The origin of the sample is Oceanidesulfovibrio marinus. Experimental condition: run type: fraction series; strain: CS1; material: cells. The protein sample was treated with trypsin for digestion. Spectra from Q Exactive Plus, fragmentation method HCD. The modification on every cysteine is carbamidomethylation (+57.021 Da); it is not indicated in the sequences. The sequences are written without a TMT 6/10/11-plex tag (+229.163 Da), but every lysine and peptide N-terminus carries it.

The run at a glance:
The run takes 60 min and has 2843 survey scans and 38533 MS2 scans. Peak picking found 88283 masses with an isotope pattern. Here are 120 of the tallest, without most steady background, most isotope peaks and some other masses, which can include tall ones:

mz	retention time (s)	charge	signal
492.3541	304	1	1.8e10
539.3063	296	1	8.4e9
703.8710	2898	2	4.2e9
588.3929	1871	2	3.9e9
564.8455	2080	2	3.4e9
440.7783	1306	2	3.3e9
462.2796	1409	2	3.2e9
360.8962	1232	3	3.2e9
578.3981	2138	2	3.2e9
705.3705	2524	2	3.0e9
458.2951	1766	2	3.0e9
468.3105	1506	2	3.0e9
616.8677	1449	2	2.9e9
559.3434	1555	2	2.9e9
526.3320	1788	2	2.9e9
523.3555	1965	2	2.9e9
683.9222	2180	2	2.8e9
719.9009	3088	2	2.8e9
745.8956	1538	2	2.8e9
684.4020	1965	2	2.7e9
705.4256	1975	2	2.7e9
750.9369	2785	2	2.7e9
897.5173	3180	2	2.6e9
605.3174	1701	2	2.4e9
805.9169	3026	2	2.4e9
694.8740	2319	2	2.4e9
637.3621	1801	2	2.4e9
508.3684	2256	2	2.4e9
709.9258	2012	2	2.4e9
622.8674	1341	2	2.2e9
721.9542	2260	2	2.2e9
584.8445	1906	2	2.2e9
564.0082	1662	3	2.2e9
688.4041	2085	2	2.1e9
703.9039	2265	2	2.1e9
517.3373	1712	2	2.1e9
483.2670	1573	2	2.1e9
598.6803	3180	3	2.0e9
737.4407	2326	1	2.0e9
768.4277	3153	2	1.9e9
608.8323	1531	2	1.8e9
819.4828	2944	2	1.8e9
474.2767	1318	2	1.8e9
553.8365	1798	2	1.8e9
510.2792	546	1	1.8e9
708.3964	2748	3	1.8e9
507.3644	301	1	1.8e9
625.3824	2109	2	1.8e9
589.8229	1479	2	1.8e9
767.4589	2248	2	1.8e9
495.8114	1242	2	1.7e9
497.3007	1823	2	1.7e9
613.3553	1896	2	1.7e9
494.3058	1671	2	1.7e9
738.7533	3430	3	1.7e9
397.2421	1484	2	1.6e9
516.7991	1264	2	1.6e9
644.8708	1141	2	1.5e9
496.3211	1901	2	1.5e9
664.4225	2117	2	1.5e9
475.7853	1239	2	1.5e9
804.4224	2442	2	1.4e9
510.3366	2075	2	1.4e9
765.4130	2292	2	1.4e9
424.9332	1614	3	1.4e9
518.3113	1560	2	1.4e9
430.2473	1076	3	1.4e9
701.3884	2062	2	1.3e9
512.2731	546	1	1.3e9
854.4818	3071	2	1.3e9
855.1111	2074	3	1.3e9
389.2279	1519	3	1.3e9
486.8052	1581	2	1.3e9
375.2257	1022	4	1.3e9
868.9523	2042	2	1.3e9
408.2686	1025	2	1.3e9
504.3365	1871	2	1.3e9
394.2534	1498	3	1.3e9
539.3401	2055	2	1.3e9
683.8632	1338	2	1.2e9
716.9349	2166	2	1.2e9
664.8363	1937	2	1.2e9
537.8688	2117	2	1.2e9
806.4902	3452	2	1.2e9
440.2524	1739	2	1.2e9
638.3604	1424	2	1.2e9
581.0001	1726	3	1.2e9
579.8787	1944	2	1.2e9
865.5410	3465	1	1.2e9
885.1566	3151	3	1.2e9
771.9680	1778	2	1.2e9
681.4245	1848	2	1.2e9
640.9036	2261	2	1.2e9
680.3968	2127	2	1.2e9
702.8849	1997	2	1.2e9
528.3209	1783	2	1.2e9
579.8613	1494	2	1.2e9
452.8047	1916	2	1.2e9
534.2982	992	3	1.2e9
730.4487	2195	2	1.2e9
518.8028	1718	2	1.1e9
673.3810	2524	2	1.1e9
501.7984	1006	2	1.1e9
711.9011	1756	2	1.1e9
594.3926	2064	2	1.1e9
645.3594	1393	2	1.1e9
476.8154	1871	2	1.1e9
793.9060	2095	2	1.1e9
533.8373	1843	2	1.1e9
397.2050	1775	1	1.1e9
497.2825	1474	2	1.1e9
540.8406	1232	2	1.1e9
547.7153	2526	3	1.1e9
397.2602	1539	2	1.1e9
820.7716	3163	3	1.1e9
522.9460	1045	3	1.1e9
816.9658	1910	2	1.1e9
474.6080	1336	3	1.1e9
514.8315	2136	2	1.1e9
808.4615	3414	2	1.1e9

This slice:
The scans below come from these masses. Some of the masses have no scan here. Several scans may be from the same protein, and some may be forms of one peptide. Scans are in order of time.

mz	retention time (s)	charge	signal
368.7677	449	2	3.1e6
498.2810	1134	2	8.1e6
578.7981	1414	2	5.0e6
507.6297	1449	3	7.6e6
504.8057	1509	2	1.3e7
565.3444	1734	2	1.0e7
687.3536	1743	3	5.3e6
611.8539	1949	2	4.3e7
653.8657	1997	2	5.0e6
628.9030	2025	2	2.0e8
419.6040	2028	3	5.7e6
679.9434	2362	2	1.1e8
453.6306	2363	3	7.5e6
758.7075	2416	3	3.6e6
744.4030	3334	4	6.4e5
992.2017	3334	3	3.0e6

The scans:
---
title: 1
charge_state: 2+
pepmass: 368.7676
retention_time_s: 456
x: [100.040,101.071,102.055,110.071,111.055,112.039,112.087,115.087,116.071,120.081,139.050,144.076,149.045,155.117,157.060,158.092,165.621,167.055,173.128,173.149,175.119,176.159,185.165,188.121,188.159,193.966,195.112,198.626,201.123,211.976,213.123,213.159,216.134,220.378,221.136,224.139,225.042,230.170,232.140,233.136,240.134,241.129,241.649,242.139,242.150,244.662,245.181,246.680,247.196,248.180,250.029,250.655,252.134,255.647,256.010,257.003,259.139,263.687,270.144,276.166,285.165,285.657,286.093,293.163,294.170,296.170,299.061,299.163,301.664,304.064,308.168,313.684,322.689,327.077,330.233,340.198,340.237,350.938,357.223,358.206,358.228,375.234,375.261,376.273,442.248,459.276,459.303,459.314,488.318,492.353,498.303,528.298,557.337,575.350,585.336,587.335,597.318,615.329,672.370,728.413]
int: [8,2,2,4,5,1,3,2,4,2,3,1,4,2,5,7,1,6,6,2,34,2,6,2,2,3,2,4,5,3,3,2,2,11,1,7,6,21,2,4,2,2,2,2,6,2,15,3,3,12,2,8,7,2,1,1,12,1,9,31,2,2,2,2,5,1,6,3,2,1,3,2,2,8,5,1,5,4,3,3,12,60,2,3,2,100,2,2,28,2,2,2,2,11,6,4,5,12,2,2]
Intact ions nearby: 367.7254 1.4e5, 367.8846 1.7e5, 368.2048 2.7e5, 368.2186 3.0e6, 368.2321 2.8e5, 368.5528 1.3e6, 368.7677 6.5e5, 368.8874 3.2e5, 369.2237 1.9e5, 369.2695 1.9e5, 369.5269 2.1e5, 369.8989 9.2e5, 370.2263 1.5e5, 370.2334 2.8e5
Interpreted peaks: nothing assigned
Peptide candidates: unidentified

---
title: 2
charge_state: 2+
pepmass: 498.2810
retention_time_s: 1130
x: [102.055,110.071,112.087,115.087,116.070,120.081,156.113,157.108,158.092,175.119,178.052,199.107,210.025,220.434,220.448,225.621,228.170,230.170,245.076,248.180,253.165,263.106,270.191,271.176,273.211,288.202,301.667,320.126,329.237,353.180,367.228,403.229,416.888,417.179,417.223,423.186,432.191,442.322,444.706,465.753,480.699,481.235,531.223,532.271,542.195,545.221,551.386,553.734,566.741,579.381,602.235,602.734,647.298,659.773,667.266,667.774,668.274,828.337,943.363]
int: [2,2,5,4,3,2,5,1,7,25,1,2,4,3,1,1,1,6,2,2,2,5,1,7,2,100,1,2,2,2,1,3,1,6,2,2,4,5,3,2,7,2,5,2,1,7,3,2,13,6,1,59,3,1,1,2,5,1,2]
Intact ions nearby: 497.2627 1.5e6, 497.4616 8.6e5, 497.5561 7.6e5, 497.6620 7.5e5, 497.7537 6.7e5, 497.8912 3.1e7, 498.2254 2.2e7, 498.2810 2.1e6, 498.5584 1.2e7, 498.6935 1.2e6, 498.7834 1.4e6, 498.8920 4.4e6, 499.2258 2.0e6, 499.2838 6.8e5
Interpreted peaks: 102.055 y1-CH4SO, 110.071 immonium H, 199.107 y2-CH4SO, 230.170 cleaved tag, 263.106 y2, 320.126 y3, 329.237 b1, 353.180 y4-CH4SO, 367.228 b5^2, 417.179 y4, 442.322 b2, 551.386 a3, 579.381 b3
Peptide candidates: {"VLHPGPM[+15.9949]": "60%"}
Source protein: Aspartate carbamoyltransferase (pyrB, A0ABX6NJ78), if the peptide is right

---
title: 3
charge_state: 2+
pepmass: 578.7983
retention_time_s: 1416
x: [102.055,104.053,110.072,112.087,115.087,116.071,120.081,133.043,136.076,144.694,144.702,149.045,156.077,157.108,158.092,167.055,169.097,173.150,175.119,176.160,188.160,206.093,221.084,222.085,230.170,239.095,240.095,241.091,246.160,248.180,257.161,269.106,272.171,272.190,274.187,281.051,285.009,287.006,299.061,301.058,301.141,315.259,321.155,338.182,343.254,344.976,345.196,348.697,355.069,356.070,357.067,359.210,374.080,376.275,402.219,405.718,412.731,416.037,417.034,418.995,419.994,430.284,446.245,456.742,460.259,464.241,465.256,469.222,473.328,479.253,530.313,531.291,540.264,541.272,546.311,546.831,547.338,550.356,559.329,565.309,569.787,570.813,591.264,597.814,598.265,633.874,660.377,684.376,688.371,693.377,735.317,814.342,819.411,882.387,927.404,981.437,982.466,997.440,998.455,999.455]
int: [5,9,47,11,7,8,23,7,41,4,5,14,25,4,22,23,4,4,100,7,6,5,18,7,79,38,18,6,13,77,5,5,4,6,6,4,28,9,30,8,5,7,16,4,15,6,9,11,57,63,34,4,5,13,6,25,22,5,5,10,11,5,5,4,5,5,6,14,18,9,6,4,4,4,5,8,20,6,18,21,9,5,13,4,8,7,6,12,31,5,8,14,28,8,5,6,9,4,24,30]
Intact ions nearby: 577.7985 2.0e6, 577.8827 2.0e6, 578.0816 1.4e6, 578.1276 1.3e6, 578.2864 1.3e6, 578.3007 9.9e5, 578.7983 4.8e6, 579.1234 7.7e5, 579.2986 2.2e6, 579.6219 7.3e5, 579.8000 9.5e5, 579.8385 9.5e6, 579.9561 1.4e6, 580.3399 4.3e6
Interpreted peaks: 102.055 immonium E, 104.053 immonium M, 112.087 immonium R-NH3, 136.076 immonium Y, 157.108 y1-H2O, 158.092 y1-NH3, 175.119 y1, 230.170 cleaved tag, 315.259 a1, 321.155 y2-NH3, 338.182 y2, 343.254 b1, 430.284 b2, 469.222 y3, 559.329 b3, 569.787 precursor-H2O^2, 598.265 y4, 660.377 a4, 688.371 b4, 814.342 y6, 819.411 b5, 982.466 b6
Peptide candidates: {"LSEEMYR": "99%"}
Source protein: histidine kinase (E8L03_17180, A0ABX6NIT4)

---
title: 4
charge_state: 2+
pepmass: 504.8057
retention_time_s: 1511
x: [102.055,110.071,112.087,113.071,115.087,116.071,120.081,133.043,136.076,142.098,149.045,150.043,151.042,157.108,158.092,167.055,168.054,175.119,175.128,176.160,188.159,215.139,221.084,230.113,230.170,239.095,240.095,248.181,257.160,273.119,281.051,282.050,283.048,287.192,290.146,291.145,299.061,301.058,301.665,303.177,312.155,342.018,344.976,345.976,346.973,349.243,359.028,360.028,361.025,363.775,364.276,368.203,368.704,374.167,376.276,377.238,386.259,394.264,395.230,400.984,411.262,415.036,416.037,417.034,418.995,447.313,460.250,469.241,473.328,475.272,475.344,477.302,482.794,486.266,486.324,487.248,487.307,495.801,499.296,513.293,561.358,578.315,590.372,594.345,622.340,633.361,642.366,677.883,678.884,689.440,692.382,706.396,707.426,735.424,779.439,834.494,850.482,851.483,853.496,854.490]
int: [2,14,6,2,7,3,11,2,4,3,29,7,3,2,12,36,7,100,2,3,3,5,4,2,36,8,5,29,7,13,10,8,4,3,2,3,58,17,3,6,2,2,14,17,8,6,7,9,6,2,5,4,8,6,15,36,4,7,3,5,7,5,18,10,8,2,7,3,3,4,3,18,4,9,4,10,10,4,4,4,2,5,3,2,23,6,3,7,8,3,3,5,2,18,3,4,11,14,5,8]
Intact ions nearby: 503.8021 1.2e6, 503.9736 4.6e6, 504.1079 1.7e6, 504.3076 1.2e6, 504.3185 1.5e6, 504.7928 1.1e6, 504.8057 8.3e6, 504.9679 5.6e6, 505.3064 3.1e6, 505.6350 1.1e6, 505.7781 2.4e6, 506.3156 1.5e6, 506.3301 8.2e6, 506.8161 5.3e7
Interpreted peaks: 112.087 immonium R-NH3, 120.081 immonium F, 157.108 y1-H2O, 158.092 y1-NH3, 175.119 y1, 230.170 cleaved tag, 257.160 y2-NH3, 287.192 b1, 475.272 b3, 495.801 precursor-H2O^2, 594.345 a4, 622.340 b4, 707.426 a5, 735.424 b5, 834.494 b6
Peptide candidates: {"GSTFIVR": "65%"}
Source protein: histidine kinase (E8L03_17180, A0ABX6NIT4), if the peptide is right

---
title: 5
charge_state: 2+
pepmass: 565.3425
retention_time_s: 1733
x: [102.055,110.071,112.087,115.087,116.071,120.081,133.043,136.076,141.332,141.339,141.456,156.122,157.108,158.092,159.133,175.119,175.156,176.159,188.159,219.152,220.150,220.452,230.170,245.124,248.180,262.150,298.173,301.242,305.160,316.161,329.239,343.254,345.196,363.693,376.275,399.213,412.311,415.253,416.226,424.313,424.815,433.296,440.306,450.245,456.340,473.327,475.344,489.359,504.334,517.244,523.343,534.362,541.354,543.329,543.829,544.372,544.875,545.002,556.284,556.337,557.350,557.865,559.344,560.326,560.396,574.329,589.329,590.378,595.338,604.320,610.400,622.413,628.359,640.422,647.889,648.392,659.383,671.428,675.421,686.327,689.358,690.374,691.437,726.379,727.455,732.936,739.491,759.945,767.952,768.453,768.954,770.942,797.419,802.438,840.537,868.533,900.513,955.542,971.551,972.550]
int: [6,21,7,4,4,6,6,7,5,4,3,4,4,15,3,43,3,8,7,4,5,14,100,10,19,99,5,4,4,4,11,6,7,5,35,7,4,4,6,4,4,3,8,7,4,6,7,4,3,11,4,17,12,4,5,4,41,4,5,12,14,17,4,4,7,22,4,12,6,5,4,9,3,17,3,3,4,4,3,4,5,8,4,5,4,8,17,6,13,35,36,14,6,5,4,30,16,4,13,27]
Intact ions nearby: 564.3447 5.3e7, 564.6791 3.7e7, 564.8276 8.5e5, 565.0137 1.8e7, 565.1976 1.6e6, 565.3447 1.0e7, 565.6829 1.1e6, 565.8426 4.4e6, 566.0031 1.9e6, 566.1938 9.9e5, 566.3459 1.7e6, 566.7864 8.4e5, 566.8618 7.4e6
Interpreted peaks: 102.055 immonium E, 112.087 immonium R-NH3, 157.108 y1-H2O, 158.092 y1-NH3, 175.119 y1, 230.170 cleaved tag, 245.124 y2-NH3, 262.150 y2, 412.311 a2, 440.306 b2, 523.343 b3-H2O, 541.354 b3, 556.337 precursor-H2O^2, 589.329 y5, 622.413 b4-H2O, 640.422 b4, 690.374 y6, 739.491 b5, 840.537 a6, 868.533 b6
Peptide candidates: {"PLTVVESR": "99%"}
Source protein: histidine kinase (E8L03_20030, A0ABX6NLE9)

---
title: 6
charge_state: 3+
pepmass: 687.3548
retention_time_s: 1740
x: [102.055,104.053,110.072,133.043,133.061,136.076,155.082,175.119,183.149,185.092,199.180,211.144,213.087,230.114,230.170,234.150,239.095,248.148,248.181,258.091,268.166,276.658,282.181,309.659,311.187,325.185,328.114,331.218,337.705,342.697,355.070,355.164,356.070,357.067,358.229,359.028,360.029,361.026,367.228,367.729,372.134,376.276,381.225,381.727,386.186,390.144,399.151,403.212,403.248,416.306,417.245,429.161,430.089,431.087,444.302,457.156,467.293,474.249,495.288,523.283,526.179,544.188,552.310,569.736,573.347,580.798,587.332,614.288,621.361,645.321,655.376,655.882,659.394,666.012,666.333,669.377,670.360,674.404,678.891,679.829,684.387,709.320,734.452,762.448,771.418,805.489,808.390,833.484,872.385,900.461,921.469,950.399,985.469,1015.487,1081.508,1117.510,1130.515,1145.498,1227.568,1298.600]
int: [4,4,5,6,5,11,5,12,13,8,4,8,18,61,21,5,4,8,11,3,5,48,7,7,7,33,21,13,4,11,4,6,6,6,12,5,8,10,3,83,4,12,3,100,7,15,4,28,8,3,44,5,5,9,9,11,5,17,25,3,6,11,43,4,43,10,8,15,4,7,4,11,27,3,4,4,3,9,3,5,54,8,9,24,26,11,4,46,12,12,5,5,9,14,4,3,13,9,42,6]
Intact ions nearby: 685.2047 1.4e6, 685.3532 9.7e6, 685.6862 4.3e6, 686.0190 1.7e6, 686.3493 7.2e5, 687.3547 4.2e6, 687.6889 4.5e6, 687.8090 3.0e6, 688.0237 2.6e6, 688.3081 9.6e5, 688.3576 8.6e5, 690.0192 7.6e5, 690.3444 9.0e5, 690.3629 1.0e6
Interpreted peaks: 102.055 immonium E, 104.053 immonium M, 110.072 immonium H, 155.082 int. GP, 175.119 y1, 183.149 int. PL-CO, 185.092 int. SP, 211.144 int. PL, 213.087 int. PD, 230.170 cleaved tag, 248.148 b2^2, 268.166 int. GPL, 276.658 b3^2, 282.181 int. PLA, 325.185 b4^2, 328.114 int. PDD, 342.697 y6^2, 358.229 b1, 381.727 b5^2, 386.186 y3-NH3, 399.151 int. APDD, 403.212 y3, 417.245 b6^2, 429.161 int. DESP, 457.156 int. PDDE, 467.293 a2, 474.249 y4, 495.288 b2, 523.283 b8^2, 544.188 int. PDDES, 552.310 b3, 580.798 b9^2, 587.332 y5, 614.288 y11^2, 645.321 b10^2, 679.829 b11-H2O^2, 684.387 y6, 734.452 a5, 762.448 b5, 771.418 y7, 805.489 a6, 833.484 b6, 900.461 y8, 1015.487 y9, 1130.515 y10, 1227.568 y11, 1298.600 y12
Peptide candidates: {"QHGPLAPDDESPLAPMR": "99%"}
Source protein: histidine kinase (E8L03_20030, A0ABX6NLE9)

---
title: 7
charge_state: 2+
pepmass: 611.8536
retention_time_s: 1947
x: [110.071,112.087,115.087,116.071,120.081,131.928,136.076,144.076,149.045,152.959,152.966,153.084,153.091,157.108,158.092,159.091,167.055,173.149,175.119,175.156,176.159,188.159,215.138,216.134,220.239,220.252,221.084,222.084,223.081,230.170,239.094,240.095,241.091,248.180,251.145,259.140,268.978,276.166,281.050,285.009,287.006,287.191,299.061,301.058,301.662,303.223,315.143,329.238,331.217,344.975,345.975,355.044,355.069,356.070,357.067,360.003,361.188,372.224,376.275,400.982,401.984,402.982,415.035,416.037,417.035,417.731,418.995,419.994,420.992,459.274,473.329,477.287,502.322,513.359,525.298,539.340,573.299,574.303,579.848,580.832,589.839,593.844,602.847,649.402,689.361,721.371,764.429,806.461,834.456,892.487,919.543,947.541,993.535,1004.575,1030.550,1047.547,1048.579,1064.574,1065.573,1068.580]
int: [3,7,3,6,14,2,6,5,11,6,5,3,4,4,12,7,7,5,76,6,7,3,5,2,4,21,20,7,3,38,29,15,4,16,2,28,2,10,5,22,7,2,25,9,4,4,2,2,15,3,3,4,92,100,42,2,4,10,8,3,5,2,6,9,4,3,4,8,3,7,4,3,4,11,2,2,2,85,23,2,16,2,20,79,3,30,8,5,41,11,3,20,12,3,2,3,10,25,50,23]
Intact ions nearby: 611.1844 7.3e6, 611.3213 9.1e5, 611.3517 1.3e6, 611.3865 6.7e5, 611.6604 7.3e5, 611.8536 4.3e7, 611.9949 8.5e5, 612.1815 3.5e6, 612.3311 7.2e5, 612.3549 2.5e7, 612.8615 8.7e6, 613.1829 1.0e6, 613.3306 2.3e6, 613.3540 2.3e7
Interpreted peaks: 112.087 immonium R-NH3, 120.081 immonium F, 157.108 y1-H2O, 158.092 y1-NH3, 175.119 y1, 230.170 cleaved tag, 259.140 y2-NH3, 276.166 y2, 303.223 a1, 331.217 b1, 372.224 y3-NH3, 459.274 b2, 574.303 b3, 602.847 precursor-H2O^2, 649.402 y5, 721.371 b4, 764.429 y6, 806.461 a5, 834.456 b5, 892.487 y7, 919.543 a6, 947.541 b6, 1048.579 b7
Peptide candidates: {"TQDFLITR": "99%"}
Source protein: histidine kinase (E8L03_20030, A0ABX6NLE9)

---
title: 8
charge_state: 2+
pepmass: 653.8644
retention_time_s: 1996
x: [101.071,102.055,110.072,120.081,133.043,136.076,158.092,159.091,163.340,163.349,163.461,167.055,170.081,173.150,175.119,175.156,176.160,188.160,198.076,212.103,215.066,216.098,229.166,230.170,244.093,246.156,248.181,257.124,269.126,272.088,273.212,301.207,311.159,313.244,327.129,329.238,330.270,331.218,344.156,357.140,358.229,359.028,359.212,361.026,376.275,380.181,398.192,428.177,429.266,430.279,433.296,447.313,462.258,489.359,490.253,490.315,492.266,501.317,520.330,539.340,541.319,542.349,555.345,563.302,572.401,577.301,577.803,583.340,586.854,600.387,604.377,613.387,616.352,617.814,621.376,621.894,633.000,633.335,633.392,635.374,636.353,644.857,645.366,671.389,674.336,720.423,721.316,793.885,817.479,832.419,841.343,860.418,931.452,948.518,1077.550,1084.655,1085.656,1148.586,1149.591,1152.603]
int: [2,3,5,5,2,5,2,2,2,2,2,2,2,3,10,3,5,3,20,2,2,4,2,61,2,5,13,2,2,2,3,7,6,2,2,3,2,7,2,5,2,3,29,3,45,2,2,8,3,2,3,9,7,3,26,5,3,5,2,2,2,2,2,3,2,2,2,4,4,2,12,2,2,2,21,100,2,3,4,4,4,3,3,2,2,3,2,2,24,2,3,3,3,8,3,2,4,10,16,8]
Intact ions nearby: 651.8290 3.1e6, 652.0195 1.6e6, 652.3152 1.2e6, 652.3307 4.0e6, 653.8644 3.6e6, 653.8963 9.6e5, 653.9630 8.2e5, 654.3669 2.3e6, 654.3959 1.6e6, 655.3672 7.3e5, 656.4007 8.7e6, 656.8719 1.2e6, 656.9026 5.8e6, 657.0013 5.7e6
Interpreted peaks: 102.055 immonium E, 159.091 immonium W, 230.170 cleaved tag, 331.218 a1, 359.212 b1, 376.275 y1, 447.313 y2, 462.258 a2, 490.253 b2, 633.392 y3, 644.857 precursor-H2O^2, 674.336 b4, 720.423 y4, 817.479 y5, 832.419 a5, 860.418 b5, 931.452 b6, 948.518 y6
Peptide candidates: {"EMPSWAK": "99%"}
Source protein: histidine kinase (E8L03_17180, A0ABX6NIT4)

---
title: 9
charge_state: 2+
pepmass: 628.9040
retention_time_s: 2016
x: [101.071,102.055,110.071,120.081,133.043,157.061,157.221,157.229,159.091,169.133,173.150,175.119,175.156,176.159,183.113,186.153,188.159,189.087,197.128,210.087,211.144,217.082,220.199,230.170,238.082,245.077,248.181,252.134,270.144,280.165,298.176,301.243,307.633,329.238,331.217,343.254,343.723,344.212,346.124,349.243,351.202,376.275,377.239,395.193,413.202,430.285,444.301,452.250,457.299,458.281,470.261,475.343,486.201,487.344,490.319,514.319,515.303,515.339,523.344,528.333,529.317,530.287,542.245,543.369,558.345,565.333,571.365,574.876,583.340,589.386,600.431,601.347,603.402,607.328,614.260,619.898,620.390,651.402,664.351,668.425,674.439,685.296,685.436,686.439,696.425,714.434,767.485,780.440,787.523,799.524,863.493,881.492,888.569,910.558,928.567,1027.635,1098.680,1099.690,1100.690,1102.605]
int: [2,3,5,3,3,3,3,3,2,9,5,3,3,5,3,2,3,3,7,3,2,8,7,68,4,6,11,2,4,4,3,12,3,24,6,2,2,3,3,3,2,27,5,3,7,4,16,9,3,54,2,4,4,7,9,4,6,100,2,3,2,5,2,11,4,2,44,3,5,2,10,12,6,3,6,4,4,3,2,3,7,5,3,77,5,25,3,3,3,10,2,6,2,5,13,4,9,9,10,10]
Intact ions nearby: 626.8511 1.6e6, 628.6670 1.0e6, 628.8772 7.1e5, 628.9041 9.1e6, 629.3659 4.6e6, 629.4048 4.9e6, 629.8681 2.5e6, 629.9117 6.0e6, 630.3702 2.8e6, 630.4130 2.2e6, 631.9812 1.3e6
Interpreted peaks: 102.055 immonium E, 230.170 cleaved tag, 301.243 a1, 329.238 b1, 343.723 y4^2, 376.275 y1, 430.285 a2, 458.281 b2, 490.319 y2, 543.369 a3, 571.365 b3, 589.386 y3, 619.898 precursor-H2O^2, 620.390 precursor-NH3^2, 668.425 y4-H2O, 686.439 y4, 767.485 b5, 799.524 y5, 910.558 y6-H2O, 928.567 y6
Peptide candidates: {"VEIPVNK": "99%"}
Source protein: Protein GrpE (grpE, A0A6P1ZE22)

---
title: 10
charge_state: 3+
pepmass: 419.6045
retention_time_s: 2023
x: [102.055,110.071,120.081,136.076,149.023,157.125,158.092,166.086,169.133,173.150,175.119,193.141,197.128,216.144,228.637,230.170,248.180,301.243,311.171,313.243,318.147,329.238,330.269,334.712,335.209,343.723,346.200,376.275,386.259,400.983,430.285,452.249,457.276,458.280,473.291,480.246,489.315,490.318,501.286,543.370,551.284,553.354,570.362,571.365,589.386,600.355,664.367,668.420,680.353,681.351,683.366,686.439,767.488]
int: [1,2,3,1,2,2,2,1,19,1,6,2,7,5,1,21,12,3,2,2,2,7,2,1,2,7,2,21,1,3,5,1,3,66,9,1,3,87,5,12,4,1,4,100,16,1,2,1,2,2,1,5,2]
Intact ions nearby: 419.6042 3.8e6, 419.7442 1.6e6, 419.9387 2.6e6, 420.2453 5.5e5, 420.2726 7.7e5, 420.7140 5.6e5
Same neutral mass as scan 9, in a different charge state and at about the same time. Shared peaks include that scan's b2, b3, b5, y1, y2, y3, y4 and y4^2.
Interpreted peaks: 102.055 immonium E, 169.133 int. PV-CO, 197.128 int. PV, 230.170 cleaved tag, 301.243 a1, 311.171 int. PVN, 329.238 b1, 335.209 y4-NH3^2, 343.723 y4^2, 376.275 y1, 430.285 a2, 458.280 b2, 473.291 y2-NH3, 490.318 y2, 543.370 a3, 553.354 b3-H2O, 571.365 b3, 589.386 y3, 668.420 b4, 686.439 y4, 767.488 b5
Peptide candidates: {"VEIPVNK": "99%"}
Source protein: Protein GrpE (grpE, A0A6P1ZE22)

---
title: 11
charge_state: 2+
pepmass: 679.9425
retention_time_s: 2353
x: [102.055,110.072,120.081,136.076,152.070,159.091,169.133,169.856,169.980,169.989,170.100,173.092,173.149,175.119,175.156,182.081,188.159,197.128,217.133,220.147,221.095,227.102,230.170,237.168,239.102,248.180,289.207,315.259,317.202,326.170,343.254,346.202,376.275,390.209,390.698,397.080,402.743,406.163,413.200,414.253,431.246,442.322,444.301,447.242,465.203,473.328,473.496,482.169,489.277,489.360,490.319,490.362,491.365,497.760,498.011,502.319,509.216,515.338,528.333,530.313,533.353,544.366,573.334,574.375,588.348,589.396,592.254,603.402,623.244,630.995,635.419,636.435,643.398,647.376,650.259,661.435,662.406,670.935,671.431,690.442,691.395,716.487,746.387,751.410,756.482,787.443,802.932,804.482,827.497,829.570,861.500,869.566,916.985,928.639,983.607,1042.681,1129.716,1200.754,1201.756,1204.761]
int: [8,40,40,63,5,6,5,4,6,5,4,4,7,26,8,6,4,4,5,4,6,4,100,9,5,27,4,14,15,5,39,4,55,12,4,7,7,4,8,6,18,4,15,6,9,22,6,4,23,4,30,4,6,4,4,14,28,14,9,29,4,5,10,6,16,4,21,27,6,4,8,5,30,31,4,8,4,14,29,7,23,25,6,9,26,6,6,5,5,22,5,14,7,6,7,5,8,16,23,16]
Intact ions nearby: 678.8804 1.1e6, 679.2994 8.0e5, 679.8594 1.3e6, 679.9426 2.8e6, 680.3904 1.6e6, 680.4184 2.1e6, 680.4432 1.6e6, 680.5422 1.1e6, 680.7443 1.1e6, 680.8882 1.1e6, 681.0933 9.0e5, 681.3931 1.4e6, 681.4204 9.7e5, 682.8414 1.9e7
Interpreted peaks: 230.170 cleaved tag, 289.207 a1, 317.202 b1, 376.275 y1, 431.246 b2, 490.319 y2, 502.319 a3, 530.313 b3, 603.402 y3, 643.398 b4, 670.935 precursor-H2O^2, 671.431 precursor-NH3^2, 716.487 y4, 756.482 b5, 829.570 y5, 869.566 b6, 928.639 y6, 983.607 b7, 1042.681 y7
Peptide candidates: {"SNVLLLNK": "99%"}
Source protein: Aspartate carbamoyltransferase (pyrB, A0ABX6NJ78)

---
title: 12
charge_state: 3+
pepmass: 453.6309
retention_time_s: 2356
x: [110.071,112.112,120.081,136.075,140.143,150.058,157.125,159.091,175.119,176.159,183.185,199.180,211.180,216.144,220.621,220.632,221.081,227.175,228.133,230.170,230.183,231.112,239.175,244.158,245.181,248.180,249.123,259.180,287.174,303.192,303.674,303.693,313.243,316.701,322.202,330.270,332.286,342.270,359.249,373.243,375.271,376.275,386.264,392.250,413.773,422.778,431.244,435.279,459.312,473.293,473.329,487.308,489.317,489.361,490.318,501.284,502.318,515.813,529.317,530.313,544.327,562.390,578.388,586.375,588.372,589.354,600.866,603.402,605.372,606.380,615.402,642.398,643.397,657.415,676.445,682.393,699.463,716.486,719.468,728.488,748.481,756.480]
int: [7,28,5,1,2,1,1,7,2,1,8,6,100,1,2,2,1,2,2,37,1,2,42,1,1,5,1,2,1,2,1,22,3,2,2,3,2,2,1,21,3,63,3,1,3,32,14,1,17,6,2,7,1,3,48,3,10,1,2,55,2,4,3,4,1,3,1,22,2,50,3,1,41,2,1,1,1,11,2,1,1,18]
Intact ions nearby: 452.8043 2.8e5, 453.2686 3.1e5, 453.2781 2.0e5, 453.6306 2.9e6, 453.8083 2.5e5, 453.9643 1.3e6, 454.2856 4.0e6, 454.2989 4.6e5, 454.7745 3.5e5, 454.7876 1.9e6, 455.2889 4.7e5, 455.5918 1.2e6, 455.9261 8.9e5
Same neutral mass as scan 11, in a different charge state and at about the same time. Recurring here: that scan's b2, b3, b4, b5, y1, y2, y3 and y4.
Interpreted peaks: 230.170 cleaved tag, 359.249 y1-NH3, 376.275 y1, 431.244 b2, 473.293 y2-NH3, 490.318 y2, 502.318 a3, 530.313 b3, 586.375 y3-NH3, 603.402 y3, 615.402 a4, 643.397 b4, 699.463 y4-NH3, 716.486 y4, 728.488 a5, 756.480 b5
Peptide candidates: {"SNVLLLNK": "99%"}
Source protein: Aspartate carbamoyltransferase (pyrB, A0ABX6NJ78)

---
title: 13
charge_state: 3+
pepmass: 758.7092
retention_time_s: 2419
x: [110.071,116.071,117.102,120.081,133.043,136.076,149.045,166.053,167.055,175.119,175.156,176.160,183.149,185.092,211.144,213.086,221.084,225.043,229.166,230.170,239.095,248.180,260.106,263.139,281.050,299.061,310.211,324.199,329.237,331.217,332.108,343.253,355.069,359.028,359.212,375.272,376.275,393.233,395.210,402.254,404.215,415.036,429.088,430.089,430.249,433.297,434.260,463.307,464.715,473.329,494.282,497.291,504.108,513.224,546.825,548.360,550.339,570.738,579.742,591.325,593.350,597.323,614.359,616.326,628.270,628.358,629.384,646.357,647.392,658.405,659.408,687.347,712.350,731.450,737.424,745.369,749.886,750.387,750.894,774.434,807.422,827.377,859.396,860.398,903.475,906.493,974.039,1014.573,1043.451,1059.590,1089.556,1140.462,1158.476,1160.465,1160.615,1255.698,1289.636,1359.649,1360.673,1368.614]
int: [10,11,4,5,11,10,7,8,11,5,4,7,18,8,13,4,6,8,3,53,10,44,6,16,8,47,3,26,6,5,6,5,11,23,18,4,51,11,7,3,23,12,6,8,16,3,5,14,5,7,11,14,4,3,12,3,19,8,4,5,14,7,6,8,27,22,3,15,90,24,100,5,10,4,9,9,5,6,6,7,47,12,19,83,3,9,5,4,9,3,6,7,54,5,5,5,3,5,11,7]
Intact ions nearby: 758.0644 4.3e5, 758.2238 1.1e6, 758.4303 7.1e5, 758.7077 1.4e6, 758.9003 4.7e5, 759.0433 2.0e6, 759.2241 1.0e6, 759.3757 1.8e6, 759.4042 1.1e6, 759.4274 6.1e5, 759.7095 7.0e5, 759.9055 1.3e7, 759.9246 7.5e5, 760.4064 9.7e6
Interpreted peaks: 120.081 immonium F, 133.043 immonium C(cam), 136.076 immonium Y, 230.170 cleaved tag, 310.211 int. PLV, 324.199 y4^2, 332.108 int. DDT, 376.275 y1, 395.210 y5-H2O^2, 404.215 y5^2, 434.260 b2, 463.307 y2, 550.339 y3, 597.323 b3, 616.326 y9^2, 629.384 y4-H2O, 647.392 y4, 712.350 b4, 807.422 y5, 827.377 b5, 906.493 y6, 1043.451 b7, 1140.462 b8-H2O, 1158.476 b8, 1368.614 b10
Peptide candidates: {"GFYDDTDDPLVCPSSK": "99%"}
Source protein: Uncharacterized protein (DQK91_19805, A0A6P1ZCP8)

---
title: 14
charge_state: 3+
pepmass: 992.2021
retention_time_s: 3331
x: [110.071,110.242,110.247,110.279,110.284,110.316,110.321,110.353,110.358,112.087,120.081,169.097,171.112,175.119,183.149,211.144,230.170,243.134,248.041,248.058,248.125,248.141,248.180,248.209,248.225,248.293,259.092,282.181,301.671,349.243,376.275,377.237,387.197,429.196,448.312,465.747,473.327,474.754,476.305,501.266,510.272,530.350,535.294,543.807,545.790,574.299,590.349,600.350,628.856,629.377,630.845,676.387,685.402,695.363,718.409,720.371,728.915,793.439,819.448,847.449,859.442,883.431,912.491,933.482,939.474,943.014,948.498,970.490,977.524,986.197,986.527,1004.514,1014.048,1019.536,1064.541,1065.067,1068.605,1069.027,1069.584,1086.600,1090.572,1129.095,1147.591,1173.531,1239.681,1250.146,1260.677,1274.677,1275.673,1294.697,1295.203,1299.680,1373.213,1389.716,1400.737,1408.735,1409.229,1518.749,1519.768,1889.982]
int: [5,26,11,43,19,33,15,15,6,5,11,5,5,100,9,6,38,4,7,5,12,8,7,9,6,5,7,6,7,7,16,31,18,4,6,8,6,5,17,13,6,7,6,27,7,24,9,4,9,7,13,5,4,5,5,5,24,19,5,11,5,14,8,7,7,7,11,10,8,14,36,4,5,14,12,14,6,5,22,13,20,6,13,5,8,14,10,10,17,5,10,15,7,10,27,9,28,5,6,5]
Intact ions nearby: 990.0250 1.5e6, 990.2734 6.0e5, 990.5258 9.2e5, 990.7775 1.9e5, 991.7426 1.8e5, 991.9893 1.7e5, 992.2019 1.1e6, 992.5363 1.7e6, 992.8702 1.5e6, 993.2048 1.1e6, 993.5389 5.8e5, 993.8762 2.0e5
Interpreted peaks: 112.087 immonium R-NH3, 120.081 immonium F, 171.112 int. GL, 175.119 y1, 183.149 int. LP-CO, 211.144 int. LP, 230.170 cleaved tag, 243.134 int. LE, 259.092 int. EE, 282.181 int. PLA, 349.243 a1, 377.237 b1, 387.197 y3, 429.196 int. GLEE, 448.312 a2, 476.305 b2, 535.294 y9-NH3^2, 543.807 y9^2, 590.349 b3, 600.350 y10^2, 628.856 y11^2, 676.387 y12-H2O^2, 685.402 y12^2, 718.409 b4, 728.915 y13^2, 793.439 y14^2, 847.449 b5, 859.442 y7-NH3, 943.014 y17^2, 948.498 b6, 986.197 precursor-H2O^3, 986.527 precursor-NH3^3, 1014.048 y19^2, 1019.536 b7, 1068.605 y9-H2O, 1069.584 y9-NH3, 1086.600 y9, 1090.572 b8, 1129.095 y21^2, 1147.591 b9, 1239.681 y11-NH3, 1250.146 y23^2, 1260.677 b10, 1294.697 b22^2, 1295.203 b22^2 13C, 1299.680 y24^2, 1389.716 b11, 1400.737 b24^2, 1518.749 b12
Peptide candidates: {"FVNQETAAGLEESLGLPLAVYRPDR": "99%"}
Source protein: histidine kinase (E8L03_17180, A0ABX6NIT4)

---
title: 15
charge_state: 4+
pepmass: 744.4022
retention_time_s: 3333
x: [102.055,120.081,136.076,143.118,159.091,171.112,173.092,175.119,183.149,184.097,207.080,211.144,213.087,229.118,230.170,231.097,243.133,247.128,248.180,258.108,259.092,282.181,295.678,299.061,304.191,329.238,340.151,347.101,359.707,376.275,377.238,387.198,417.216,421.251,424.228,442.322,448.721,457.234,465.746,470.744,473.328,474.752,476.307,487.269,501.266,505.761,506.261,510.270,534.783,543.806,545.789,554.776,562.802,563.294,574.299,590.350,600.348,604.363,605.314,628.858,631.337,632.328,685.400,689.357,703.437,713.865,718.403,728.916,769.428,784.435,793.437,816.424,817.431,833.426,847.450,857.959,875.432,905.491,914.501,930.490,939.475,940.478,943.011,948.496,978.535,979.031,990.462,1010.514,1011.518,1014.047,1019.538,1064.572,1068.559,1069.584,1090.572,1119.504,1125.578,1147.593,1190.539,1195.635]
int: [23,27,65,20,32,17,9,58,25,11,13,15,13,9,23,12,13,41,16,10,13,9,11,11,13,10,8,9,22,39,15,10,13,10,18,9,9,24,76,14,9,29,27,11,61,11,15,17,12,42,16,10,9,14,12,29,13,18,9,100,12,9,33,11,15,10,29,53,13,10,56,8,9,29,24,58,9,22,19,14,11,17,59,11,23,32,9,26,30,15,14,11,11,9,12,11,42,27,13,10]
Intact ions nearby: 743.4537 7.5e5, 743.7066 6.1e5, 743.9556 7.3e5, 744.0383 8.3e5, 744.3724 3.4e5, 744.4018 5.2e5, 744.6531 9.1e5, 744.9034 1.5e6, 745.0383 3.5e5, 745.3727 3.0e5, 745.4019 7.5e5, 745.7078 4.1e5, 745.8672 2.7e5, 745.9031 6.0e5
Same neutral mass as scan 14, at another charge and at about the same time. The peaks in common include that scan's y9^2, y10^2, y11^2, y12^2, y13^2, y14^2, y17^2 and y19^2.
Interpreted peaks: 102.055 immonium E, 120.081 immonium F, 136.076 immonium Y, 143.118 int. GL-CO, 171.112 int. GL, 173.092 int. TA, 175.119 y1, 183.149 int. LP-CO, 211.144 int. LP, 213.087 int. PD, 230.170 cleaved tag, 231.097 int. ET, 243.133 int. LE, 258.108 int. QE, 259.092 int. EE, 282.181 int. PLA, 377.238 b1, 387.198 y3, 476.307 b2, 543.806 y9^2, 590.350 b3, 600.348 y10^2, 628.858 y11^2, 685.400 y12^2, 718.403 b4, 728.916 y13^2, 784.435 y14-H2O^2, 793.437 y14^2, 847.450 b5, 857.959 y15^2, 905.491 y16-H2O^2, 914.501 y16^2, 930.490 b6-H2O, 943.011 y17^2, 948.496 b6, 978.535 y18^2, 979.031 y18^2 13C, 1014.047 y19^2, 1019.538 b7, 1064.572 y20^2, 1069.584 y9-NH3, 1090.572 b8, 1147.593 b9
Peptide candidates: {"FVNQETAAGLEESLGLPLAVYRPDR": "99%"}
Source protein: histidine kinase (E8L03_17180, A0ABX6NIT4)

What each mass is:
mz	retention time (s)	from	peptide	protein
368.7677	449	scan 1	unknown	-
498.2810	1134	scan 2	VLHPGPM[+15.9949] (uncertain)	pyrB, if the peptide is right
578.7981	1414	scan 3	LSEEMYR	histidine kinase (A0ABX6NIT4)
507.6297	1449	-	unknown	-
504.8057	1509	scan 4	GSTFIVR (uncertain)	histidine kinase (A0ABX6NIT4), if the peptide is right
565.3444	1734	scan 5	PLTVVESR	histidine kinase (A0ABX6NLE9)
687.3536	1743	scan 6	QHGPLAPDDESPLAPMR	histidine kinase (A0ABX6NLE9)
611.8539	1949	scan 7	TQDFLITR	histidine kinase (A0ABX6NLE9)
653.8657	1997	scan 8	EMPSWAK	histidine kinase (A0ABX6NIT4)
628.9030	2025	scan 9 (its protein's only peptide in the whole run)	VEIPVNK	grpE (rests on one peptide)
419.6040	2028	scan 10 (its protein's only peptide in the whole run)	VEIPVNK	grpE (rests on one peptide)
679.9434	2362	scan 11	SNVLLLNK	pyrB
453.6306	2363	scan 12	SNVLLLNK	pyrB
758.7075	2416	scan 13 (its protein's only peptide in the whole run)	GFYDDTDDPLVCPSSK	Uncharacterized protein (A0A6P1ZCP8) (rests on one peptide)
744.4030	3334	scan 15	FVNQETAAGLEESLGLPLAVYRPDR	histidine kinase (A0ABX6NIT4)
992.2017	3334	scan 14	FVNQETAAGLEESLGLPLAVYRPDR	histidine kinase (A0ABX6NIT4)

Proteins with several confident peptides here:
- Scans 3, 8, 14 and 15: 3 peptides of histidine kinase (E8L03_17180, A0ABX6NIT4). These scans cover residues 189-220 and 481-487 of its 886 residues. Scan 4 may belong here too.
- Scans 5, 6 and 7: 3 peptides of histidine kinase (E8L03_20030, A0ABX6NLE9). These scans cover residues 231-238, 244-251 and 780-796 of its 919 residues.